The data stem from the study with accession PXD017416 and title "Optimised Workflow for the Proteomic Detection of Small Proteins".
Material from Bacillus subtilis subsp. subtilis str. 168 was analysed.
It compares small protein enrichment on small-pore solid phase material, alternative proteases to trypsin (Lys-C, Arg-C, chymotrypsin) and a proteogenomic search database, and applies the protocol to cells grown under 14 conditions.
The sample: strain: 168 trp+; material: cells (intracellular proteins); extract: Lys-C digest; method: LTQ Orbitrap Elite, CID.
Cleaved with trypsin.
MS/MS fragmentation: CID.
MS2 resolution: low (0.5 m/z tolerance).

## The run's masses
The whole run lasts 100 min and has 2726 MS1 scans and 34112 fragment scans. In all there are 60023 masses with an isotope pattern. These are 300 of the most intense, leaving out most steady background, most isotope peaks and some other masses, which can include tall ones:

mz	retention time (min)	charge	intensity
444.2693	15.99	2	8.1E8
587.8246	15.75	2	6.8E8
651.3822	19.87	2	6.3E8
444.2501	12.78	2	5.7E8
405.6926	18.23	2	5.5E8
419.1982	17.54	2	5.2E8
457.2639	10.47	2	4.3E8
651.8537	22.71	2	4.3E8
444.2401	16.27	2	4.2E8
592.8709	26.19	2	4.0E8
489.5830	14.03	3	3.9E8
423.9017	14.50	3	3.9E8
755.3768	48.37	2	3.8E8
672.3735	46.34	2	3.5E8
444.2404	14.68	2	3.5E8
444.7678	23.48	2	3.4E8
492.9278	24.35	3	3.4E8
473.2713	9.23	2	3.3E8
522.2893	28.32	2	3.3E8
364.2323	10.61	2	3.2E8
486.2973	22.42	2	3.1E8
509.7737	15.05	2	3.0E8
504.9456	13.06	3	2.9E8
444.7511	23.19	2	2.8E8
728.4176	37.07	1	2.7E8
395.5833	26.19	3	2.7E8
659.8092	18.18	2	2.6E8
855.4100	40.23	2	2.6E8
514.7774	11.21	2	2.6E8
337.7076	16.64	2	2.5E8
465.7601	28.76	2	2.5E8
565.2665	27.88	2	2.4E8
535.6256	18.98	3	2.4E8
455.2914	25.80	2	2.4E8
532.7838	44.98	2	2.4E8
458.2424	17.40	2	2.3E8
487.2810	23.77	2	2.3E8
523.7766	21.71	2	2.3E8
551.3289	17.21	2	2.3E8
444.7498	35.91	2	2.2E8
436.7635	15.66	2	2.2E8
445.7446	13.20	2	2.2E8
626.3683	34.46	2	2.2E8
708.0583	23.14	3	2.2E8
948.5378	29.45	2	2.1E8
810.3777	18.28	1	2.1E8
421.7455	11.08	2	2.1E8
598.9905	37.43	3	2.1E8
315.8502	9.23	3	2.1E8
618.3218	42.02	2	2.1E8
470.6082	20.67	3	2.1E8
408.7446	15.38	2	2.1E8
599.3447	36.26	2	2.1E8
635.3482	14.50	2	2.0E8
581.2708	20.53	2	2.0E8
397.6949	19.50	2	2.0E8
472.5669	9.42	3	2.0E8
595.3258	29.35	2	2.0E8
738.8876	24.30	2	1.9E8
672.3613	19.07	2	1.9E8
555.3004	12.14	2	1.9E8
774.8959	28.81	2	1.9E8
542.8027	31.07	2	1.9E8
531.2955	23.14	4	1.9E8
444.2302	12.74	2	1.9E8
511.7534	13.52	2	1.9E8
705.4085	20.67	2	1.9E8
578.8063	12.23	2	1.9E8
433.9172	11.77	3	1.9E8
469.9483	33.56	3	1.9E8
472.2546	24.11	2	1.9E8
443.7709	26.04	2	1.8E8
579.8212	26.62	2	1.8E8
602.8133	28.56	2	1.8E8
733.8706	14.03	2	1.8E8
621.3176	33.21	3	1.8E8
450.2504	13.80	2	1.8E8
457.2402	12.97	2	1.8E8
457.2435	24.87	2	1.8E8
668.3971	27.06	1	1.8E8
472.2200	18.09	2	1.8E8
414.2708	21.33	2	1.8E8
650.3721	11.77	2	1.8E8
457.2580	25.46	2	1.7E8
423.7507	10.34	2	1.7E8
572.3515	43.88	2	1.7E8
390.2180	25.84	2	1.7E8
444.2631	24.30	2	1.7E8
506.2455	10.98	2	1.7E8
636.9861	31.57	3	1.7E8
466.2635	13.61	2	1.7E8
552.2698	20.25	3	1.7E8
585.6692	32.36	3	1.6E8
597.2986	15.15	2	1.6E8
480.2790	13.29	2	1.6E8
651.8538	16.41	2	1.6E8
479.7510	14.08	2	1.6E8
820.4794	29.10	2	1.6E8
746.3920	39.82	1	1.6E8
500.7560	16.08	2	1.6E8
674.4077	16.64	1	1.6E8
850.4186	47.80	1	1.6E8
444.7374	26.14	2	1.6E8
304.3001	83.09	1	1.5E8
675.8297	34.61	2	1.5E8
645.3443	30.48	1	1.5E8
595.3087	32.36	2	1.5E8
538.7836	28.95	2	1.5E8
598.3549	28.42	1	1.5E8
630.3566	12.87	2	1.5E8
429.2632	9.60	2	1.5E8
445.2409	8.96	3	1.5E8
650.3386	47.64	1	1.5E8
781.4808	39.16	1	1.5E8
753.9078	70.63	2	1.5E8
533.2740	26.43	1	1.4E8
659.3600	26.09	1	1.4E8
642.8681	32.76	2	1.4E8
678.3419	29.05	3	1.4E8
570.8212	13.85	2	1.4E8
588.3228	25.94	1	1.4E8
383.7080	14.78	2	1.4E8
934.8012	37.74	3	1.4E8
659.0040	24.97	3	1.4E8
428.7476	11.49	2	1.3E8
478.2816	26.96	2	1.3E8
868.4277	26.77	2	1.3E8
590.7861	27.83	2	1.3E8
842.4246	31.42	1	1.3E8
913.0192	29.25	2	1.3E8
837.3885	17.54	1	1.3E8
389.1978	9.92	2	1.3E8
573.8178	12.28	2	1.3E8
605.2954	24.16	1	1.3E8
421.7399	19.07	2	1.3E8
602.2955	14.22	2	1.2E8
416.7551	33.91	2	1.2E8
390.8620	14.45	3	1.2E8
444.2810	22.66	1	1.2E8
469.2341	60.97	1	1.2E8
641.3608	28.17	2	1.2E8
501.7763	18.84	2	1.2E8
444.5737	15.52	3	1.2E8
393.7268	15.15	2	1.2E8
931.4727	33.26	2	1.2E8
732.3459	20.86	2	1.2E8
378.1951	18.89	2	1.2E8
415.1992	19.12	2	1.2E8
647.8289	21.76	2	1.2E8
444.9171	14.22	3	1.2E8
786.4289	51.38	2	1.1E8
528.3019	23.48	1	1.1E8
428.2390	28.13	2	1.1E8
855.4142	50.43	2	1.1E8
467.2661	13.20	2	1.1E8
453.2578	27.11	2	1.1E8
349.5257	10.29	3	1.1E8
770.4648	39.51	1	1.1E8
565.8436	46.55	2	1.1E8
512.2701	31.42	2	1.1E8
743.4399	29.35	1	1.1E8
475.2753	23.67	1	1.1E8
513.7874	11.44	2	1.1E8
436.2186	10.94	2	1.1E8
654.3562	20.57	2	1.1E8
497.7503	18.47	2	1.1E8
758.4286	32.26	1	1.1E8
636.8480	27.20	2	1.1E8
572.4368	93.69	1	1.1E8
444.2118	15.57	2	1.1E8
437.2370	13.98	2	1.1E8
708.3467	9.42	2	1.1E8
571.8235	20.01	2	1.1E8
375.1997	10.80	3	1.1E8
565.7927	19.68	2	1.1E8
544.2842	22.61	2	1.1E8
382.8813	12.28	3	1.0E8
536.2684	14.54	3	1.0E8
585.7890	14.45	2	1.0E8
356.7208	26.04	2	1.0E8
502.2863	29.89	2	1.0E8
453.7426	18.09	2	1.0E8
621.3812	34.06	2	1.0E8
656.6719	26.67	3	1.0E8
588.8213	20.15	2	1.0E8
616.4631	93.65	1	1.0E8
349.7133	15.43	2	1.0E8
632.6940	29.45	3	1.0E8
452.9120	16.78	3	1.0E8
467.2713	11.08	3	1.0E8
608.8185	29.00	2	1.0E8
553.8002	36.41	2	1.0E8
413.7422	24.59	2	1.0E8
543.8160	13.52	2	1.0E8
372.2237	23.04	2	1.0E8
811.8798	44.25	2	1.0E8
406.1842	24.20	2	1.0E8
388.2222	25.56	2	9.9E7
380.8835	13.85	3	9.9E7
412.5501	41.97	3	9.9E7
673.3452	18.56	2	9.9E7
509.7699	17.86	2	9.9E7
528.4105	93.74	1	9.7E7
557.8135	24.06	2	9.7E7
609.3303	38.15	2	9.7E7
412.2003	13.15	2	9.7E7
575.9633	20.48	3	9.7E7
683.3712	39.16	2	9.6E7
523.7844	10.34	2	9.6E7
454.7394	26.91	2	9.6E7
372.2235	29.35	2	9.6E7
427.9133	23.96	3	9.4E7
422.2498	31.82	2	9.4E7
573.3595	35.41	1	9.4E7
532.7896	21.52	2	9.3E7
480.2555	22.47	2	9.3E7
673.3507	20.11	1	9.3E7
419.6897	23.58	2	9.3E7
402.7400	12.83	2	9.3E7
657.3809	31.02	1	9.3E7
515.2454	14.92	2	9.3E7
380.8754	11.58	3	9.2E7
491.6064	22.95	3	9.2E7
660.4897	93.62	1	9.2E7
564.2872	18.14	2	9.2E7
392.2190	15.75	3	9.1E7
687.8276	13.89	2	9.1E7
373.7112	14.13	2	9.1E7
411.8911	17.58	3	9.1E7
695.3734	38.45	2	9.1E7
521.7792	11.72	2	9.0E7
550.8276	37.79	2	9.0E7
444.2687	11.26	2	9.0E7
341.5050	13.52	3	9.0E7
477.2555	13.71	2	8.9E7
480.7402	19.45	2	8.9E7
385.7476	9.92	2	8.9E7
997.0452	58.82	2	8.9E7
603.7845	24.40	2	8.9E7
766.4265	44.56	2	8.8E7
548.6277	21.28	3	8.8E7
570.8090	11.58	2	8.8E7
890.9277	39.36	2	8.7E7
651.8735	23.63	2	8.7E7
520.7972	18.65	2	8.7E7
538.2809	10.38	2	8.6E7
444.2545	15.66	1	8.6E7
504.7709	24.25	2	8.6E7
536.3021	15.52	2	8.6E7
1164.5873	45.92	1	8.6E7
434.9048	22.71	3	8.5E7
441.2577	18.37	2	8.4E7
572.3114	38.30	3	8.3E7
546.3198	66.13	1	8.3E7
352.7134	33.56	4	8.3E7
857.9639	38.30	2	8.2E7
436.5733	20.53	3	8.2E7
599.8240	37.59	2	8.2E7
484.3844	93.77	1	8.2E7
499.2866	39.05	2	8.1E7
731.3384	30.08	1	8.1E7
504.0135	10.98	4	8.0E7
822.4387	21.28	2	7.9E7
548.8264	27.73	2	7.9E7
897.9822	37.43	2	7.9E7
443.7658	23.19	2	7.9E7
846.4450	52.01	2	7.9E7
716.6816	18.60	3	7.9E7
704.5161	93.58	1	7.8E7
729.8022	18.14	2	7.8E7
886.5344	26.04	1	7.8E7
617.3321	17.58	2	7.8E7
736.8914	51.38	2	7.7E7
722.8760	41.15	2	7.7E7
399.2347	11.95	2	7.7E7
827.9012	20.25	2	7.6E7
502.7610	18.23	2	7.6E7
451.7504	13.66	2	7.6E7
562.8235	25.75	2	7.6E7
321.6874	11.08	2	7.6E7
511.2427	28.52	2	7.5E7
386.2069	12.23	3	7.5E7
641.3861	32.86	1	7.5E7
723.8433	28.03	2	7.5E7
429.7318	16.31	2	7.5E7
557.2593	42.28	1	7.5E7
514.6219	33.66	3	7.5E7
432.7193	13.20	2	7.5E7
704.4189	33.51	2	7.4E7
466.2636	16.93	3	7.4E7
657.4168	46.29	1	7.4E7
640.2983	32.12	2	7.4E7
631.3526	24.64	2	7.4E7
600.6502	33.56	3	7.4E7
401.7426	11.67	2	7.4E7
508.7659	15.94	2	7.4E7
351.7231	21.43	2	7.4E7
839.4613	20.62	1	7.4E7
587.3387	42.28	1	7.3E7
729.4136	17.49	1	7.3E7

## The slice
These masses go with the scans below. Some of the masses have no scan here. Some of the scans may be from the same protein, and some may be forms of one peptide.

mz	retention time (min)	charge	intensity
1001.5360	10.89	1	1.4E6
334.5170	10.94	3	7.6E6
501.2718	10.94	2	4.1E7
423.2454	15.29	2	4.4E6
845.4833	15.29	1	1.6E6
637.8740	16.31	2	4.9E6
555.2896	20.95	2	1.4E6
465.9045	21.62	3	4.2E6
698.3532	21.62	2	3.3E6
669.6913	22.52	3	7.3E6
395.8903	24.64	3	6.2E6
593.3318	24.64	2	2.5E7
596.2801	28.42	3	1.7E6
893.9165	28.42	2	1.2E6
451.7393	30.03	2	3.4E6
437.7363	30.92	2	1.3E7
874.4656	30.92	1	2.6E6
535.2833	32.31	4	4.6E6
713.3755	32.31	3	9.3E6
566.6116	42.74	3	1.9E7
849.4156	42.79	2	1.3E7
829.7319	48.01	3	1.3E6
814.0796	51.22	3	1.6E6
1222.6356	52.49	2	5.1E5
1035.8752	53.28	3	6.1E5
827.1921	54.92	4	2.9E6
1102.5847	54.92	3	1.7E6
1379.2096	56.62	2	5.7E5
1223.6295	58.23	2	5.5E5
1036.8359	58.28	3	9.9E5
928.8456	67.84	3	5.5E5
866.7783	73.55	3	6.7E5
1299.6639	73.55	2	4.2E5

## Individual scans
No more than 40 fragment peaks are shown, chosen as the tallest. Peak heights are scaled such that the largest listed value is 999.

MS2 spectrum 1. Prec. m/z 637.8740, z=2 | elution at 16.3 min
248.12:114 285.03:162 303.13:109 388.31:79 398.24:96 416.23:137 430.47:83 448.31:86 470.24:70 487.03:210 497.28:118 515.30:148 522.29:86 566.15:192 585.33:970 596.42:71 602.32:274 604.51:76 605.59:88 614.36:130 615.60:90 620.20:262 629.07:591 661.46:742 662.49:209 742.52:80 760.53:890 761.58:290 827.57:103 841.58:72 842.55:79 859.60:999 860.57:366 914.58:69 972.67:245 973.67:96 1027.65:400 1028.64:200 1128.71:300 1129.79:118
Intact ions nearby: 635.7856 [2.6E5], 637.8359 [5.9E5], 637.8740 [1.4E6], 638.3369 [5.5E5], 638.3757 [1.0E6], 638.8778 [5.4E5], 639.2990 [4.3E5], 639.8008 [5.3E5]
Ion assignments: 248.12 is y2 | 448.31 is y4 | 604.51 is y5 | 661.46 is y6 | 760.53 is y7 | 859.60 is y8 | 430.47 is y8^2 | 972.67 is y9 | 487.03 is y9^2 | 522.29 is y10^2 | 566.15 is y11^2 | 303.13 is b4 | 416.23 is b5 | 515.30 is b6 | 614.36 is b7 | 827.57 is b9 | 914.58 is b10 | 1027.65 is b11 | 1128.71 is b12 | 742.52 is y7-18 | 841.58 is y8-18 | 842.55 is y8-17 | 285.03 is b4-18 | 398.24 is b5-18 | 497.28 is b6-18 | 596.42 is b7-18 | 388.31 is a5 | 629.07 is p-18^2 | 662.49 is y6+i | 761.58 is y7+i | 860.57 is y8+i | 973.67 is y9+i | 1028.64 is b11+i | 1129.79 is b12+i
Leading candidate: GSSAIVVGRSITK [0.99]
Protein: Orotidine 5'-phosphate decarboxylase (pyrF, P25971)

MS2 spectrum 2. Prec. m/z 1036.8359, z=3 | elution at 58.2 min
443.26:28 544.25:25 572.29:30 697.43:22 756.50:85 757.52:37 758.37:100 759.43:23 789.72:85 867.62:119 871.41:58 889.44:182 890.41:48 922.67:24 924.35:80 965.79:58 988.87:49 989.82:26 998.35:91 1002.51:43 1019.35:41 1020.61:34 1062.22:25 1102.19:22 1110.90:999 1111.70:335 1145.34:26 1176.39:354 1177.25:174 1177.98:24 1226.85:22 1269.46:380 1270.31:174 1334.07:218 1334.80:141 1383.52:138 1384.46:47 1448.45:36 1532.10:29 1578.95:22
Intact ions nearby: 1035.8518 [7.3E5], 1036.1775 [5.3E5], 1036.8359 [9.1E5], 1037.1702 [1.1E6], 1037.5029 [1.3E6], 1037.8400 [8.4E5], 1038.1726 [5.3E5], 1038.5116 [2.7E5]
Ion assignments: 756.50 is y7 | 697.43 is y13^2 | 789.72 is y15^2 | 867.62 is y16^2 | 924.35 is y17^2 | 988.87 is y18^2 | 1062.22 is y19^2 | 1110.90 is y20^2 | 1176.39 is y21^2 | 1269.46 is y22^2 | 1334.07 is y23^2 | 1383.52 is y24^2 | 922.67 is y24^3 | 965.79 is y25^3 | 443.26 is b4 | 572.29 is b5 | 758.37 is b6 | 889.44 is b7 | 544.25 is a5 | 757.52 is y7+i | 759.43 is b6+i | 890.41 is b7+i
Leading candidate: DVEVEWMPFELRPSPSPQLDPVNDPSK [0.99]
Protein: Uncharacterized protein YwbO (ywbO, P39598)

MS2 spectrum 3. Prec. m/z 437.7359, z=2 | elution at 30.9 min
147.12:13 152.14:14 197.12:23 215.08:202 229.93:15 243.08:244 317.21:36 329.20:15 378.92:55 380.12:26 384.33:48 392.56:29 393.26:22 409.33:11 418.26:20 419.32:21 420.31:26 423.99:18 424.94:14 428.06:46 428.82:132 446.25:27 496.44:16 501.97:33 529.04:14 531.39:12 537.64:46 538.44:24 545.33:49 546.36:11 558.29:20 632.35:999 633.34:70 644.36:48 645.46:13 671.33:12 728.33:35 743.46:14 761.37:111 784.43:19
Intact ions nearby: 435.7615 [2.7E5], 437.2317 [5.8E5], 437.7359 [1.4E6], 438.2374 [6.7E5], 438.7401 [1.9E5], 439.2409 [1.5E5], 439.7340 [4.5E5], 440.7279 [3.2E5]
Ion assignments: 147.12 is y1 | 317.21 is y3 | 446.25 is y4 | 632.35 is y5 | 761.37 is y6 | 243.08 is b2 | 558.29 is b4 | 728.33 is b6 | 215.08 is a2 | 428.82 is p-18^2 | 633.34 is y5+i
Leading candidate: LEWEGIK [0.90]
Protein: Orotidine 5'-phosphate decarboxylase (pyrF, P25971)

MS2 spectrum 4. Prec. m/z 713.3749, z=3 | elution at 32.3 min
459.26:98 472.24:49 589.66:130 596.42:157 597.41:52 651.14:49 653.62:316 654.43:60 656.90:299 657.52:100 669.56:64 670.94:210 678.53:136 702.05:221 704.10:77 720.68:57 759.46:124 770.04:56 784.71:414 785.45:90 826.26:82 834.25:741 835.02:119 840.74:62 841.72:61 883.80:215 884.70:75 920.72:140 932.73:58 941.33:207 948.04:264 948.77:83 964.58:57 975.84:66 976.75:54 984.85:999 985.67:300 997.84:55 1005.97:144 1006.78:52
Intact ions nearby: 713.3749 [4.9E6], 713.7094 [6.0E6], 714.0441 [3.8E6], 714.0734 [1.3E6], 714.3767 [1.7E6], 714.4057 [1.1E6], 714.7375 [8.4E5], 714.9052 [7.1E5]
Ion assignments: 459.26 is y4 | 596.42 is y5 | 759.46 is y6 | 653.62 is y11^2 | 784.71 is y13^2 | 834.25 is y14^2 | 883.80 is y15^2 | 589.66 is y15^3 | 941.33 is y16^2 | 984.85 is y17^2 | 656.90 is y17^3 | 472.24 is b5 | 840.74 is b15^2 | 702.05 is y12-18^2 | 597.41 is y5+i
Leading candidate: GISDVVFDRGGYLYHGRVK [0.99]
Protein: Large ribosomal subunit protein uL18 (rplR, P46899)

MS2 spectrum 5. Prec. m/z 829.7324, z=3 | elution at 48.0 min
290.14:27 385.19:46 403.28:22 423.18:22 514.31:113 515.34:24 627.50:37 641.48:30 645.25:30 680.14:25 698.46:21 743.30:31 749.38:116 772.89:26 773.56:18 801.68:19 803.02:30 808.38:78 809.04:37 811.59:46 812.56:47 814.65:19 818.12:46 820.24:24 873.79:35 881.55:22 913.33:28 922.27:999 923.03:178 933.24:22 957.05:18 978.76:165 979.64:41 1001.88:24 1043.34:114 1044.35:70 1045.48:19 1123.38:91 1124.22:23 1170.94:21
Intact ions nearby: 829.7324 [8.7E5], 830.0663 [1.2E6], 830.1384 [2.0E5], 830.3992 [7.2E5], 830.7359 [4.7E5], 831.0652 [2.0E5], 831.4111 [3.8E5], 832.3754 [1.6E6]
Ion assignments: 423.18 is y3 | 881.55 is y7 | 680.14 is y11^2 | 772.89 is y12^2 | 922.27 is y15^2 | 978.76 is y16^2 | 1043.34 is y17^2 | 1123.38 is y18^2 | 749.38 is y18^3 | 403.28 is b3 | 645.25 is b5 | 385.19 is b3-18 | 514.31 is b4-18 | 515.34 is b4-18+i
Leading candidate: ELC[Carbamidomethyl]ELPSNWRSAYTLDEYLK [0.99]
Protein: Carbamoyl phosphate synthase pyrimidine-specific small chain (pyrAA, P25993)

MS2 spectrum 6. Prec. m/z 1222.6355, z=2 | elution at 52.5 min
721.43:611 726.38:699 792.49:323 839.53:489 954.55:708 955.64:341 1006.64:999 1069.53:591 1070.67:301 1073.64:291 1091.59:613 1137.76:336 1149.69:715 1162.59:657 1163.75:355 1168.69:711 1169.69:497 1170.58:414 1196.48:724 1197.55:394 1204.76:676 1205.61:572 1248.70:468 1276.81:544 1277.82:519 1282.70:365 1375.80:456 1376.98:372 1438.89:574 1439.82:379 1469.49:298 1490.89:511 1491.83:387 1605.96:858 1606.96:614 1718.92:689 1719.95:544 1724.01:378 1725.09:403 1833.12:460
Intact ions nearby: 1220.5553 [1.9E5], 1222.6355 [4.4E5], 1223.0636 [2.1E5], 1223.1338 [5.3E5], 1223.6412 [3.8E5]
Ion assignments: 721.43 is y7 | 792.49 is y8 | 1006.64 is y10 | 1162.59 is y12 | 1276.81 is y13 | 1375.80 is y14 | 1490.89 is y15 | 1605.96 is y16 | 1718.92 is y17 | 726.38 is b6 | 839.53 is b7 | 954.55 is b8 | 1069.53 is b9 | 1168.69 is b10 | 1282.70 is b11 | 1438.89 is b13 | 1724.01 is b16 | 1149.69 is b22^2 | 955.64 is b8+i | 1070.67 is b9+i | 1163.75 is y12+i | 1169.69 is b10+i | 1277.82 is y13+i | 1376.98 is y14+i | 1439.82 is b13+i | 1491.83 is y15+i | 1606.96 is y16+i | 1719.95 is y17+i | 1725.09 is b16+i
Leading candidate: HIYAQIIDDVNGVTLASASTLDK [0.99]
Protein: Large ribosomal subunit protein uL18 (rplR, P46899)

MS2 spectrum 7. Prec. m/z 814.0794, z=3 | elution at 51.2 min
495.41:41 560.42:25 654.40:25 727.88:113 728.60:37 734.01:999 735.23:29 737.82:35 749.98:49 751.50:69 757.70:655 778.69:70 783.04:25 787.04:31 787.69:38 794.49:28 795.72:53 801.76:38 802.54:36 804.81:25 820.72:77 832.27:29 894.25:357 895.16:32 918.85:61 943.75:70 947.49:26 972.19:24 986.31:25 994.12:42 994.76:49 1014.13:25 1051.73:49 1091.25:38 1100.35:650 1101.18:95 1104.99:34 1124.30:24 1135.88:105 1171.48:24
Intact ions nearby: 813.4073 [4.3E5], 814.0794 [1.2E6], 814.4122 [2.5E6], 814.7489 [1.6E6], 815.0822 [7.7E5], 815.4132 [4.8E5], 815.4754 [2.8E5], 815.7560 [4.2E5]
Ion assignments: 495.41 is y4 | 794.49 is y6 | 894.25 is y15^2 | 943.75 is y16^2 | 994.12 is y17^2 | 1051.73 is y18^2 | 1100.35 is y19^2 | 734.01 is y19^3 | 1135.88 is y20^2 | 757.70 is y20^3 | 654.40 is b7 | 727.88 is y19-18^3
Leading candidate: VAAPDTVFPFSQAESVWLPNHK [0.90]
Protein: Pyruvate dehydrogenase E1 component subunit beta (pdhB, P21882)

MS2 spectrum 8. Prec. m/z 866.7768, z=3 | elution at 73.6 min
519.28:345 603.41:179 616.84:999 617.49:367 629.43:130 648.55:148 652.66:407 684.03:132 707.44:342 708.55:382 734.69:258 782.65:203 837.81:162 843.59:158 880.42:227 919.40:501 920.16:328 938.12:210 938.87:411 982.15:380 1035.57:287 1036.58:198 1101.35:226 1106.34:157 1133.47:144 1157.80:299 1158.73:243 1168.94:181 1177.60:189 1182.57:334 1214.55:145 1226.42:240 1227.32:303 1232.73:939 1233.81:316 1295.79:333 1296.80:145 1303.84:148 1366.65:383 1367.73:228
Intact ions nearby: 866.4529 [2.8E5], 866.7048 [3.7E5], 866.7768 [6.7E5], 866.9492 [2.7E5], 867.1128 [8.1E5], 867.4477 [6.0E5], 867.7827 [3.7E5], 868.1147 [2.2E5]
Ion assignments: 603.41 is y5 | 1232.73 is y10 | 616.84 is y10^2 | 1303.84 is y11 | 652.66 is y11^2 | 782.65 is y13^2 | 1133.47 is y20^2 | 1168.94 is y21^2 | 1035.57 is b10 | 1182.57 is b11 | 1295.79 is b12 | 648.55 is b12^2 | 1366.65 is b13 | 684.03 is b13^2 | 843.59 is y7-17 | 1036.58 is b10+i | 1233.81 is y10+i | 1296.80 is b12+i | 1367.73 is b13+i
Leading candidate: DFASAEETLAFLAPFQQEPLFVK [0.90]
Protein: Orotidine 5'-phosphate decarboxylase (pyrF, P25971)

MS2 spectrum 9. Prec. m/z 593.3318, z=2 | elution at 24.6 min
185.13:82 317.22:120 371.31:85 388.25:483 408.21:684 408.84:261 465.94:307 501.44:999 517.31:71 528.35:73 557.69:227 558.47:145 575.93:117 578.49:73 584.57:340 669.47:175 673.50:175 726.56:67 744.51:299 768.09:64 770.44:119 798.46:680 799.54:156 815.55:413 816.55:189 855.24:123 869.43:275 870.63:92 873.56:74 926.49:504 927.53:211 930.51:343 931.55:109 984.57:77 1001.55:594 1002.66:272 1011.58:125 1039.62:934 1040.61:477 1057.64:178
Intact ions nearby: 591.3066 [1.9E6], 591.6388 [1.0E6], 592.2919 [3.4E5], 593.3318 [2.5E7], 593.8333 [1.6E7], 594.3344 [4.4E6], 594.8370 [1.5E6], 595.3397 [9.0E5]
Ion assignments: 317.22 is y3 | 388.25 is y4 | 517.31 is y5 | 673.50 is y6 | 744.51 is y7 | 815.55 is y8 | 408.21 is y8^2 | 930.51 is y9 | 465.94 is y9^2 | 1001.55 is y10 | 501.44 is y10^2 | 185.13 is b2 | 669.47 is b7 | 798.46 is b8 | 869.43 is b9 | 926.49 is b10 | 1039.62 is b11 | 726.56 is y7-18 | 984.57 is y10-17 | 770.44 is a8 | 1011.58 is a11 | 371.31 is b4 or y4-17 | 584.57 is p-18^2 | 799.54 is b8+i | 816.55 is y8+i | 870.63 is b9+i | 927.53 is b10+i | 931.55 is y9+i | 1002.66 is y10+i | 1040.61 is b11+i
Leading candidate: ALADAAREAGLK [0.99]
Protein: Large ribosomal subunit protein uL18 (rplR, P46899)

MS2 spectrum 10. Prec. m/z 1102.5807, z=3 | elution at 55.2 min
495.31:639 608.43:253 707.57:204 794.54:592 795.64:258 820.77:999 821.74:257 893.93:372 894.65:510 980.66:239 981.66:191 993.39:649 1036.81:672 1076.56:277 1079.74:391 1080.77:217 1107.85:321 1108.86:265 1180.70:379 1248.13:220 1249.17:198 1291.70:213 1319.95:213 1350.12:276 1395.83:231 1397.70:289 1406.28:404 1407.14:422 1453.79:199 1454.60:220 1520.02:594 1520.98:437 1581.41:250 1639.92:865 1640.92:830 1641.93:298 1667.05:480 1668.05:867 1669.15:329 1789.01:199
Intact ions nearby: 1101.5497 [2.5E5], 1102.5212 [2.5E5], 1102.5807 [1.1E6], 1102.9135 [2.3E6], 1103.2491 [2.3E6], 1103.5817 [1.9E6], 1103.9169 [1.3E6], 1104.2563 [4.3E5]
Against scan 7, the neutral mass is about 865.50 Da heavier. The peaks in common include scan 7's y4, y6 and y15^2. Shifted by that mass: that scan's b7 to 1520.02 (b15 here).
Ion assignments: 495.31 is y4 | 608.43 is y5 | 794.54 is y6 | 980.66 is y8 | 1180.70 is y10 | 1395.83 is y12 | 1639.92 is y14 | 820.77 is y14^2 | 893.93 is y15^2 | 1036.81 is b10 | 1107.85 is b11 | 1319.95 is b13 | 1520.02 is b15 | 1667.05 is b16 | 1350.12 is b25^2 | 1406.28 is b26^2 | 1291.70 is y11-17 | 1248.13 is b24-18^2 or b24-17^2 | 1397.70 is b26-18^2 or b26-17^2 | 795.64 is y6+i | 1108.86 is b11+i | 1520.98 is b15+i | 1640.92 is y14+i
Leading candidate: SLEAPVLRVAAPDTVFPFSQAESVWLPNHK [0.90]
Protein: Pyruvate dehydrogenase E1 component subunit beta (pdhB, P21882)

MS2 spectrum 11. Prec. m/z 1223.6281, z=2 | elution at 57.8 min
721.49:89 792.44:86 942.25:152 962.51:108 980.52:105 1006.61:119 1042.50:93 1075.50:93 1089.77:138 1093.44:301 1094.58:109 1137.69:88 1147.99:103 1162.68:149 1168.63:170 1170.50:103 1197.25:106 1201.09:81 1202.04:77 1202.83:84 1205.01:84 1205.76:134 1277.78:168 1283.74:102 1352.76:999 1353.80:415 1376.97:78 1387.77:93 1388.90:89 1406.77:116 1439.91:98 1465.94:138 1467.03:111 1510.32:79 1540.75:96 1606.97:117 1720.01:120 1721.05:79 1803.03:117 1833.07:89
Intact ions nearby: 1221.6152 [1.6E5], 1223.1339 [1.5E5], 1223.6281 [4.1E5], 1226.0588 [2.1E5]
Ion assignments: 721.49 is y7 | 792.44 is y8 | 1006.61 is y10 | 1162.68 is y12 | 1277.78 is y13 | 1376.97 is y14 | 1606.97 is y16 | 1720.01 is y17 | 1833.07 is y18 | 1168.63 is b10 | 1283.74 is b11 | 1439.91 is b13 | 1540.75 is b14 | 942.25 is b18^2 | 1721.05 is y17+i
Leading candidate: HIYAQIIDDVN[Deamidated]GVTLASASTLDK via the M+1 peak [0.90]
Protein: Large ribosomal subunit protein uL18 (rplR, P46899)

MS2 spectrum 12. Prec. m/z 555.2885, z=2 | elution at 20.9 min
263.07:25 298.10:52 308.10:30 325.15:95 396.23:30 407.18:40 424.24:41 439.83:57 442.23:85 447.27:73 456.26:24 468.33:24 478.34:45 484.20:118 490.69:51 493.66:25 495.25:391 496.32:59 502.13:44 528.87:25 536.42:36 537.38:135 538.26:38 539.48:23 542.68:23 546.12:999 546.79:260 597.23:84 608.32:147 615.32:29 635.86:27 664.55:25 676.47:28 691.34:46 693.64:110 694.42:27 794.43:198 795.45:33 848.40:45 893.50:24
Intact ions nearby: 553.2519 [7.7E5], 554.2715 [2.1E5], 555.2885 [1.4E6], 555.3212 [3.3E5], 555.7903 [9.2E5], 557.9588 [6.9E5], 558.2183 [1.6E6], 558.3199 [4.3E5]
Against scan 10, this peptide measures about 2196.16 Da lighter. Recurring here: scan 10's y4, y5 and y6.
Ion assignments: 495.25 is y4 | 608.32 is y5 | 794.43 is y6 | 893.50 is y7 | 447.27 is y7^2 | 502.13 is b4 | 615.32 is b5 | 298.10 is b3-18 | 484.20 is b4-18 | 597.23 is b5-18 | 546.12 is p-18^2 | 496.32 is y4+i | 795.45 is y6+i
Leading candidate: ESVWLPNHK [0.99]
Protein: Pyruvate dehydrogenase E1 component subunit beta (pdhB, P21882)

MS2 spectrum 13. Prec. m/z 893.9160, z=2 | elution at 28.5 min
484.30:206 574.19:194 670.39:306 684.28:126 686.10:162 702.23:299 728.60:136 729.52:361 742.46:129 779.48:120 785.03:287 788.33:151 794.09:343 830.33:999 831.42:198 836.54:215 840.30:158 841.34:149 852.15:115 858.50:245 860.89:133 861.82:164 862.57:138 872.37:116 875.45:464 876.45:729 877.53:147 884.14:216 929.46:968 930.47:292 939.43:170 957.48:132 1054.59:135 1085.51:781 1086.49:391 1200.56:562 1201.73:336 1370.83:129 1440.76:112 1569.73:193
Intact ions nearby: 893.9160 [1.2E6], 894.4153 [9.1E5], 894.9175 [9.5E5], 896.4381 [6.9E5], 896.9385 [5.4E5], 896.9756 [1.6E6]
Ion assignments: 484.30 is y4 | 670.39 is y6 | 830.33 is y7 | 929.46 is y8 | 1085.51 is y10 | 1200.56 is y11 | 1370.83 is y13 | 686.10 is y13^2 | 729.52 is y14^2 | 794.09 is y15^2 | 702.23 is b7 | 957.48 is b10 | 1569.73 is b15 | 785.03 is y15-18^2 | 684.28 is b7-18 | 840.30 is b9-18 | 939.43 is b10-18 | 858.50 is y16^2 or b9 | 1440.76 is b14 or y14-17 | 831.42 is y7+i | 930.47 is y8+i | 1086.49 is y10+i | 1201.73 is y11+i
Leading candidate: AEESGLDGVVC[Carbamidomethyl]SVHEAK [0.99]
Protein: Orotidine 5'-phosphate decarboxylase (pyrF, P25971)

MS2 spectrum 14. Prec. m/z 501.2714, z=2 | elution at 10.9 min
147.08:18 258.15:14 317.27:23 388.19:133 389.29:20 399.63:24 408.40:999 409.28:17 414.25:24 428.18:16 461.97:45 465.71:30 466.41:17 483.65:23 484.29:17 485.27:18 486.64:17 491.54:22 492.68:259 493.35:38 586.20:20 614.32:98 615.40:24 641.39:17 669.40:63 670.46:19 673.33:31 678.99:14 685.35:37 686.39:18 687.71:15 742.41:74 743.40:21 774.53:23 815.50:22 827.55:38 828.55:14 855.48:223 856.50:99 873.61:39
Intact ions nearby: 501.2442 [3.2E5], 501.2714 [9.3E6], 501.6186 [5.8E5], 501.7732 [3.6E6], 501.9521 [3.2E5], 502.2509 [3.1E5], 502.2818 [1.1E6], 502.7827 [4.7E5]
Against scan 9, this peptide measures about 184.12 Da lighter. Shared peaks include that scan's y3, y4, y6, y8, y8^2 and y9^2. Moved by the same mass: that scan's b7 to 485.27 (b5 here), b8 to 614.32 (b6 here), b9 to 685.35 (b7 here), b10 to 742.41 (b8 here), b11 to 855.48 (b9 here).
Ion assignments: 317.27 is y3 | 388.19 is y4 | 673.33 is y6 | 815.50 is y8 | 408.40 is y8^2 | 465.71 is y9^2 | 258.15 is b3 | 485.27 is b5 | 614.32 is b6 | 685.35 is b7 | 742.41 is b8 | 855.48 is b9 | 827.55 is a9 | 389.29 is y4+i | 615.40 is b6+i | 686.39 is b7+i | 743.40 is b8+i | 856.50 is b9+i
Leading candidate: ADAAREAGLK [0.99]
Protein: Large ribosomal subunit protein uL18 (rplR, P46899)

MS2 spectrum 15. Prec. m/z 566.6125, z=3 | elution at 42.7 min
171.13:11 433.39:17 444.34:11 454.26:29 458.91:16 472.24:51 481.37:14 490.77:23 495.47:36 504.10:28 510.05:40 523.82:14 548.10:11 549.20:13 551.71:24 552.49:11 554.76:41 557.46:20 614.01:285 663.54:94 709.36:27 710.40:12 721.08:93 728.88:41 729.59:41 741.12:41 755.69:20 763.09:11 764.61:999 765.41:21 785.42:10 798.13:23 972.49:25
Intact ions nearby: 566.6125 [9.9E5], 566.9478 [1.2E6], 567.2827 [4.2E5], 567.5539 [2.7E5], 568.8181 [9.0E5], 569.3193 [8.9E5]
Relative to scan 4, the neutral mass is about 440.29 Da lighter. Shared peaks include scan 4's b5. Shifted by that mass, divided by the ion's charge: that scan's y14^2 to 614.01 (y10^2 here), y15^2 to 663.54 (y11^2 here), y16^2 to 721.08 (y12^2 here), y17^2 to 764.61 (y13^2 here), y17^3 to 510.05 (y13^3 here).
Ion assignments: 709.36 is y6 | 490.77 is y8^2 | 614.01 is y10^2 | 663.54 is y11^2 | 721.08 is y12^2 | 764.61 is y13^2 | 510.05 is y13^3 | 472.24 is b5 | 495.47 is b9^2 | 454.26 is b5-18 | 972.49 is b9-17 | 710.40 is y6+i
Leading candidate: GISDVVFDRGGYLYH [0.99]
Protein: Large ribosomal subunit protein uL18 (rplR, P46899)

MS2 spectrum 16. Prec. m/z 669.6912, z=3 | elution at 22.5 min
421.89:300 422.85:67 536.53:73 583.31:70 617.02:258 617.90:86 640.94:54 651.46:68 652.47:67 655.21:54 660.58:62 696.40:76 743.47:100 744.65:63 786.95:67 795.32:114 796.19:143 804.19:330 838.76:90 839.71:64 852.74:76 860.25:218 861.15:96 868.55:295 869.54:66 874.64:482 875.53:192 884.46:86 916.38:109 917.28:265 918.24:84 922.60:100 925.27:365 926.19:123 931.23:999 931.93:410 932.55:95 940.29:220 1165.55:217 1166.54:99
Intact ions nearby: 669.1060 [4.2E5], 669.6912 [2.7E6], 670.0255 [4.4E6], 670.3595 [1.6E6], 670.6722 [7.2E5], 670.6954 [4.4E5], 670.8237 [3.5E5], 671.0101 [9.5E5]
Ion assignments: 743.47 is y6 | 421.89 is y7^2 | 804.19 is y13^2 | 536.53 is y13^3 | 868.55 is y14^2 | 925.27 is y15^2 | 640.94 is y16^3 | 1165.55 is b10 | 838.76 is b14^2 | 874.64 is b15^2 | 931.23 is b16^2 | 744.65 is y6+i | 1166.54 is b10+i
Leading candidate: SALETRTYQDVQRQALK [0.99]
Protein: Uncharacterized protein YwbO (ywbO, P39598)

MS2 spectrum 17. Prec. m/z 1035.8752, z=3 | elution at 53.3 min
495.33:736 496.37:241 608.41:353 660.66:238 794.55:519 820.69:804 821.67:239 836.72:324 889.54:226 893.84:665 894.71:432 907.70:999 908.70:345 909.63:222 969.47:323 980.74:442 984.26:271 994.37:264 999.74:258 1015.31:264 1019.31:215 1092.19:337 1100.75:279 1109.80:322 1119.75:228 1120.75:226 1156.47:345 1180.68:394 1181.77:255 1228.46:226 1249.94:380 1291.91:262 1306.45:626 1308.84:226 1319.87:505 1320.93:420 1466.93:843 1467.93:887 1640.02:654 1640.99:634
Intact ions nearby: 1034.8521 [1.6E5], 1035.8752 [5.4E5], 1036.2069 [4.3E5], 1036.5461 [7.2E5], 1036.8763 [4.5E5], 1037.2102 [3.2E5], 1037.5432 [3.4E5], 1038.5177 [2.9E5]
Compared with scan 10, this peptide measures about 200.12 Da lighter. The peaks in common include scan 10's y4, y5, y6, y8, y10, y14 and y14^2. Shifted by that mass: scan 10's b10 to 836.72 (b8 here), b11 to 907.70 (b9 here), b13 to 1119.75 (b11 here), b15 to 1319.87 (b13 here), b16 to 1466.93 (b14 here).
Ion assignments: 495.33 is y4 | 608.41 is y5 | 794.55 is y6 | 893.84 is y7 | 980.74 is y8 | 1109.80 is y9 | 1180.68 is y10 | 1308.84 is y11 | 1640.02 is y14 | 820.69 is y14^2 | 994.37 is y17^2 | 969.47 is y26^3 | 836.72 is b8 | 907.70 is b9 | 1119.75 is b11 | 1319.87 is b13 | 660.66 is b13^2 | 1466.93 is b14 | 1249.94 is b23^2 | 1306.45 is b24^2 | 889.54 is b9-18 | 1291.91 is a13 or y11-17 | 496.37 is y4+i | 894.71 is y7+i | 908.70 is b9+i | 1181.77 is y10+i | 1320.93 is b13+i | 1467.93 is b14+i | 1640.99 is y14+i
Leading candidate: EAPVLRVAAPDTVFPFSQAESVWLPNHK [0.90]
Protein: Pyruvate dehydrogenase E1 component subunit beta (pdhB, P21882)

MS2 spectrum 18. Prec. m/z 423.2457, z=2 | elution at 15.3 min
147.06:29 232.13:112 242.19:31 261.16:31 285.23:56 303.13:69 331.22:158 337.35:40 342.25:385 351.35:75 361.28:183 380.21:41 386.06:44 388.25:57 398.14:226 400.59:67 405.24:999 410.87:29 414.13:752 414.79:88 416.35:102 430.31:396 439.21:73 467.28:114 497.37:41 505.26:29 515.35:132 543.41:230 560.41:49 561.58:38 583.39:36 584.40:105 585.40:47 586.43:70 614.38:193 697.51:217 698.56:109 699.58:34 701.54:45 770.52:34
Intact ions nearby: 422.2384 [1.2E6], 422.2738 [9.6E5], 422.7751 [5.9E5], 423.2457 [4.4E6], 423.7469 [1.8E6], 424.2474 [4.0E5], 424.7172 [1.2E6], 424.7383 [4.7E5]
Compared with scan 1, this peptide measures about 429.26 Da lighter. Shared peaks include scan 1's b4, b5 and b6. Shifted by that mass, divided by the ion's charge: that scan's y7 to 331.22 (y3 here), y8 to 430.31 (y4 here), y9 to 543.41 (y5 here), y11^2 to 351.35 (y7^2 here).
Ion assignments: 331.22 is y3 | 430.31 is y4 | 543.41 is y5 | 701.54 is y7 | 351.35 is y7^2 | 303.13 is b4 | 416.35 is b5 | 515.35 is b6 | 342.25 is y7-18^2 | 770.52 is y8-18 | 285.23 is b4-18 | 398.14 is b5-18 | 497.37 is b6-18 | 388.25 is a5 | 586.43 is a7 | 232.13 is b3 or y2 | 614.38 is y6 or b7 | 414.13 is p-18^2
Leading candidate: GSSAIVVGR [0.99]
Protein: Orotidine 5'-phosphate decarboxylase (pyrF, P25971)

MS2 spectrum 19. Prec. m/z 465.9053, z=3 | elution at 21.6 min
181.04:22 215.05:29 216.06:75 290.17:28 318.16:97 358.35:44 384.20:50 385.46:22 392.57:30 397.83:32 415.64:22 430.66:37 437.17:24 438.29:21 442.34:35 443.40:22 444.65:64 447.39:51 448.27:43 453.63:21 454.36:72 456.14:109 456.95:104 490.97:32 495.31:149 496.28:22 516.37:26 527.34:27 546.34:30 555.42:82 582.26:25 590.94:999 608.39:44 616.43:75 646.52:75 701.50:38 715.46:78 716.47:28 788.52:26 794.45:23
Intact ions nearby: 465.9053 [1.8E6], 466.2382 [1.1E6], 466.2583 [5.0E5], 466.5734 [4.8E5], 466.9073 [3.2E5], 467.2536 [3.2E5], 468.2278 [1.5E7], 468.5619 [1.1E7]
Compared with scan 12, this peptide measures about 286.13 Da heavier. The peaks in common include that scan's y4, y5, y6 and y7^2. Moved by the same mass: that scan's b4 to 788.52 (b7 here).
Ion assignments: 495.31 is y4 | 608.39 is y5 | 794.45 is y6 | 397.83 is y6^2 | 447.39 is y7^2 | 555.42 is y9^2 | 590.94 is y10^2 | 216.06 is b2 | 788.52 is b7 | 496.28 is y4+i
Leading candidate: SQAESVWLPNHK [0.99]
Protein: Pyruvate dehydrogenase E1 component subunit beta (pdhB, P21882)

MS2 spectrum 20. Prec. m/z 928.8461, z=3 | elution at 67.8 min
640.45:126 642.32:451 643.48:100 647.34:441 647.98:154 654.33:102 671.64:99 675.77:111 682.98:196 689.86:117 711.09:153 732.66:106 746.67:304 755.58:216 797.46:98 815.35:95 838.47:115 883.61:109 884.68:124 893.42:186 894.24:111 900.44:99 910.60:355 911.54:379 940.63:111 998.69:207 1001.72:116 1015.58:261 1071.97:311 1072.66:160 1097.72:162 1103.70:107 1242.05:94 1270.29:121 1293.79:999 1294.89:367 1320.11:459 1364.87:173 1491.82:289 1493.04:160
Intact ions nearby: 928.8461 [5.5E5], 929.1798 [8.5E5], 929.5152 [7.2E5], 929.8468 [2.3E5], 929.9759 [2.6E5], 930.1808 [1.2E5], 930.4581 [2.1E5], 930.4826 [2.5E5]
Ion assignments: 642.32 is y6 | 755.58 is y7 | 884.68 is y8 | 998.69 is y9 | 1097.72 is y10 | 1293.79 is y12 | 647.34 is y12^2 | 1364.87 is y13 | 682.98 is y13^2 | 940.63 is b8 | 1103.70 is b9 | 654.33 is b11^2 | 711.09 is b12^2 | 1491.82 is b13 | 746.67 is b13^2 | 1015.58 is b18^2 | 1071.97 is b19^2 | 1242.05 is b22^2 | 1270.29 is b23^2 | 1320.11 is b24^2 | 643.48 is y6+i | 1294.89 is y12+i
Leading candidate: EEAERLVIYGFLAPVVNELPIEGVK [0.99]
Protein: Iron-sulfur cluster assembly protein SufD (sufD, O32165)

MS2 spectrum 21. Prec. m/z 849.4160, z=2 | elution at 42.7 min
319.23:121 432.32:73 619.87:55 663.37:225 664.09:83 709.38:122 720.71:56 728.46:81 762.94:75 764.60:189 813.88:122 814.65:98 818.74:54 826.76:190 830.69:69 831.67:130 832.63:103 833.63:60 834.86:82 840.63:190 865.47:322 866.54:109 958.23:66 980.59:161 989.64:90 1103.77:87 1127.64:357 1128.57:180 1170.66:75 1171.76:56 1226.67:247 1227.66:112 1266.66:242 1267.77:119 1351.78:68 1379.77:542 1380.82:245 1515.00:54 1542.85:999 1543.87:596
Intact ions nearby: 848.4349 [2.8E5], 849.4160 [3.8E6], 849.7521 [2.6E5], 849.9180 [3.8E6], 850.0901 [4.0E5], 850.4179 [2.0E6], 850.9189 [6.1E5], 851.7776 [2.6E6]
Same neutral mass as scan 15, in a different charge state and at about the same time. The peaks in common include scan 15's y6, y11^2 and y13^2.
Ion assignments: 319.23 is y2 | 432.32 is y3 | 709.38 is y6 | 865.47 is y7 | 980.59 is y8 | 1127.64 is y9 | 1226.67 is y10 | 663.37 is y11^2 | 764.60 is y13^2 | 989.64 is b9 | 1103.77 is b11 | 1266.66 is b12 | 1379.77 is b13 | 1542.85 is b14 | 762.94 is b14-18^2 | 1351.78 is a13 | 840.63 is p-18^2 | 866.54 is y7+i | 1128.57 is y9+i | 1227.66 is y10+i | 1267.77 is b12+i | 1380.82 is b13+i | 1543.87 is b14+i
Leading candidate: GISDVVFDRGGYLYH [0.99]
Protein: Large ribosomal subunit protein uL18 (rplR, P46899)

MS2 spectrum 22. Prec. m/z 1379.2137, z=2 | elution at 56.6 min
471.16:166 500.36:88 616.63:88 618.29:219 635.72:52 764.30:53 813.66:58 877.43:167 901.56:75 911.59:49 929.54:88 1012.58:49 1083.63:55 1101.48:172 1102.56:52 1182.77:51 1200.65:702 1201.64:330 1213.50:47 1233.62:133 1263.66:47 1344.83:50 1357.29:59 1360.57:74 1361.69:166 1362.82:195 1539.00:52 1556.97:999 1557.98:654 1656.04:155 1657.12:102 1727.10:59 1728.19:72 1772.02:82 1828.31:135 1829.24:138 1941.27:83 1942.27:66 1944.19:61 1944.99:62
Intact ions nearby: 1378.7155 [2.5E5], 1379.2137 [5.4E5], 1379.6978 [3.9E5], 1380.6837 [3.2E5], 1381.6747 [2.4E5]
Ion assignments: 500.36 is y6 | 813.66 is y9 | 1556.97 is y16 | 1656.04 is y17 | 1727.10 is y18 | 1828.31 is y19 | 1941.27 is y20 | 929.54 is b8 | 1101.48 is b10 | 1200.65 is b11 | 1772.02 is b16 | 1944.19 is b18 | 1539.00 is y16-18 | 1012.58 is b9-18 | 1083.63 is b10-18 | 1182.77 is b11-18 | 901.56 is a8 | 1102.56 is b10+i | 1201.64 is b11+i | 1557.98 is y16+i | 1657.12 is y17+i | 1728.19 is y18+i | 1829.24 is y19+i | 1942.27 is y20+i
Leading candidate: HAYEEADITAVPTFIIGDTVIPGAAGK via the M+1 peak [0.90]
Protein: Uncharacterized protein YwbO (ywbO, P39598)

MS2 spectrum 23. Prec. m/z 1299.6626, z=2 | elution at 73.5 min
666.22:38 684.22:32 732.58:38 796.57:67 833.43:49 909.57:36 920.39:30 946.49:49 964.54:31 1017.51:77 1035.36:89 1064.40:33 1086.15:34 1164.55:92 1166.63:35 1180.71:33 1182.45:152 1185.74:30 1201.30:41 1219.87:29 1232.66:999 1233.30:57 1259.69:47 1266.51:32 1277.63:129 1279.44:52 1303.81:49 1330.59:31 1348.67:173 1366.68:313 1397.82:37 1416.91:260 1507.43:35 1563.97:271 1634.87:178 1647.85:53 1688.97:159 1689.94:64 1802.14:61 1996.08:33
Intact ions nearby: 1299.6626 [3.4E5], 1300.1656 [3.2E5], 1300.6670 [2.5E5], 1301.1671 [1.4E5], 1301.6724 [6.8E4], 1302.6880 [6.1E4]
Same neutral mass as scan 8, in a different charge state and at about the same time. Recurring here: scan 8's b10, b11, b13, y10 and y11.
Ion assignments: 732.58 is y6 | 1232.66 is y10 | 1303.81 is y11 | 1416.91 is y12 | 1563.97 is y13 | 1634.87 is y14 | 964.54 is b9 | 1035.36 is b10 | 1182.45 is b11 | 1366.68 is b13 | 1996.08 is b18 | 1233.30 is y22-18^2 | 833.43 is b8-18 | 946.49 is b9-18 | 1017.51 is b10-18 | 1164.55 is b11-18 | 1277.63 is b12-18 | 1348.67 is b13-18
Leading candidate: DFASAEETLAFLAPFQQEPLFVK [0.90]
Protein: Orotidine 5'-phosphate decarboxylase (pyrF, P25971)

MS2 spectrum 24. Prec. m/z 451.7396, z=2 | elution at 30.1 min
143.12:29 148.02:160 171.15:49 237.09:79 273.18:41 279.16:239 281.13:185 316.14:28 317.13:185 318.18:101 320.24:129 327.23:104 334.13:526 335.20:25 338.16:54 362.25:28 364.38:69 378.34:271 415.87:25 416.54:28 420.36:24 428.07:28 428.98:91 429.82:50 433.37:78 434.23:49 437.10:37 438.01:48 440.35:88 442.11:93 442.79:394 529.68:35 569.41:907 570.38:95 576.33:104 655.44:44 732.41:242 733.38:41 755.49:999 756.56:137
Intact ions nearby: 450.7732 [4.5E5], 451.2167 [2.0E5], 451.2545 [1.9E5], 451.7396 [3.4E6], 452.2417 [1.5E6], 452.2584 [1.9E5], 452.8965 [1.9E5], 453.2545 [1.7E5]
Ion assignments: 148.02 is y1 | 334.13 is y2 | 576.33 is y4 | 732.41 is y5 | 171.15 is b2 | 327.23 is b3 | 440.35 is b4 | 569.41 is b5 | 755.49 is b6 | 378.34 is b6^2 | 316.14 is y2-18 | 317.13 is y2-17 | 143.12 is a2 | 442.79 is p-18^2 | 570.38 is b5+i | 733.38 is y5+i | 756.56 is b6+i
Leading candidate: AVRLEWE [0.99]
Protein: Orotidine 5'-phosphate decarboxylase (pyrF, P25971)

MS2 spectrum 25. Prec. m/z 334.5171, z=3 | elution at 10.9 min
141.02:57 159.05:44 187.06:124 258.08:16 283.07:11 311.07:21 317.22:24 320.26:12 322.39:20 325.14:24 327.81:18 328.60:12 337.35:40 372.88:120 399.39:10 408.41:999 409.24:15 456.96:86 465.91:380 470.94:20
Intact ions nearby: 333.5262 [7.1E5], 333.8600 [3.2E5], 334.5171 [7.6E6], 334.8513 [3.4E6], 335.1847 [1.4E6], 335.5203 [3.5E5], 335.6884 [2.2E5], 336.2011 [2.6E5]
The same neutral mass as scan 14, in a different charge state and at about the same time. Recurring here: scan 14's y3, y8^2 and y9^2.
Ion assignments: 317.22 is y3 | 337.35 is y6^2 | 372.88 is y7^2 | 408.41 is y8^2 | 465.91 is y9^2 | 187.06 is b2 | 456.96 is y9-18^2
Leading candidate: ADAAREAGLK [0.99]
Protein: Large ribosomal subunit protein uL18 (rplR, P46899)

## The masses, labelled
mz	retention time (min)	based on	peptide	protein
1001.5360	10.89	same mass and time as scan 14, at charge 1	ADAAREAGLK	rplR
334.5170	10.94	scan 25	ADAAREAGLK	rplR
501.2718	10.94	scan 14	ADAAREAGLK	rplR
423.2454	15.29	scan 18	GSSAIVVGR	pyrF
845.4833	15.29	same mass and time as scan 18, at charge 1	GSSAIVVGR	pyrF
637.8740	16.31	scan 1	GSSAIVVGRSITK	pyrF
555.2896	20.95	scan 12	ESVWLPNHK	pdhB
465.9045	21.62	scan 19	SQAESVWLPNHK	pdhB
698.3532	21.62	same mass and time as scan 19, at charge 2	SQAESVWLPNHK	pdhB
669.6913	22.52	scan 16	SALETRTYQDVQRQALK	ywbO
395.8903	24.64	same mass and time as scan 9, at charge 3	ALADAAREAGLK	rplR
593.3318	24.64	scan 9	ALADAAREAGLK	rplR
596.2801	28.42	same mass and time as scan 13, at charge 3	AEESGLDGVVC[Carbamidomethyl]SVHEAK	pyrF
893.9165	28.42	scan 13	AEESGLDGVVC[Carbamidomethyl]SVHEAK	pyrF
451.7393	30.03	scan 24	AVRLEWE	pyrF
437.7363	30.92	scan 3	LEWEGIK	pyrF
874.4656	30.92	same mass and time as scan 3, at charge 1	LEWEGIK	pyrF
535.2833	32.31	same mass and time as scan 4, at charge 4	GISDVVFDRGGYLYHGRVK	rplR
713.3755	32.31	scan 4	GISDVVFDRGGYLYHGRVK	rplR
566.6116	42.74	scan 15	GISDVVFDRGGYLYH	rplR
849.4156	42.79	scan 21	GISDVVFDRGGYLYH	rplR
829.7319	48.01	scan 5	ELC[Carbamidomethyl]ELPSNWRSAYTLDEYLK	pyrAA
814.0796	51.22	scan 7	VAAPDTVFPFSQAESVWLPNHK	pdhB
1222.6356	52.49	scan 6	HIYAQIIDDVNGVTLASASTLDK	rplR
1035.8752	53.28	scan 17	EAPVLRVAAPDTVFPFSQAESVWLPNHK	pdhB
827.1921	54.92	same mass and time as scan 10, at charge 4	SLEAPVLRVAAPDTVFPFSQAESVWLPNHK	pdhB
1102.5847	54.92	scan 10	SLEAPVLRVAAPDTVFPFSQAESVWLPNHK	pdhB
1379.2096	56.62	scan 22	HAYEEADITAVPTFIIGDTVIPGAAGK via the M+1 peak	ywbO
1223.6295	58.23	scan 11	HIYAQIIDDVN[Deamidated]GVTLASASTLDK via the M+1 peak	rplR
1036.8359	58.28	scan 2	DVEVEWMPFELRPSPSPQLDPVNDPSK	ywbO
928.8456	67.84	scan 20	EEAERLVIYGFLAPVVNELPIEGVK	sufD
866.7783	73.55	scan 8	DFASAEETLAFLAPFQQEPLFVK	pyrF
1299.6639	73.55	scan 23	DFASAEETLAFLAPFQQEPLFVK	pyrF

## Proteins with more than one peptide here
- Scans 1, 3, 8, 13, 18, 23 and 24: 6 peptides of Orotidine 5'-phosphate decarboxylase (pyrF, P25971). These scans cover residues 11-33, 151-167, 207-219 and 229-238 of its 239 residues.
- Scans 2, 16 and 22: 3 peptides of Uncharacterized protein YwbO (ywbO, P39598). These scans cover residues 31-57 and 143-186 of its 200 residues.
- Scans 4, 6, 9, 11, 14, 15, 21 and 25: 5 peptides of Large ribosomal subunit protein uL18 (rplR, P46899). These scans cover residues 39-61 and 89-119 of its 120 residues.
- Scans 7, 10, 12, 17 and 19: 5 peptides of Pyruvate dehydrogenase E1 component subunit beta (pdhB, P21882). These scans cover residues 284-313 of its 325 residues.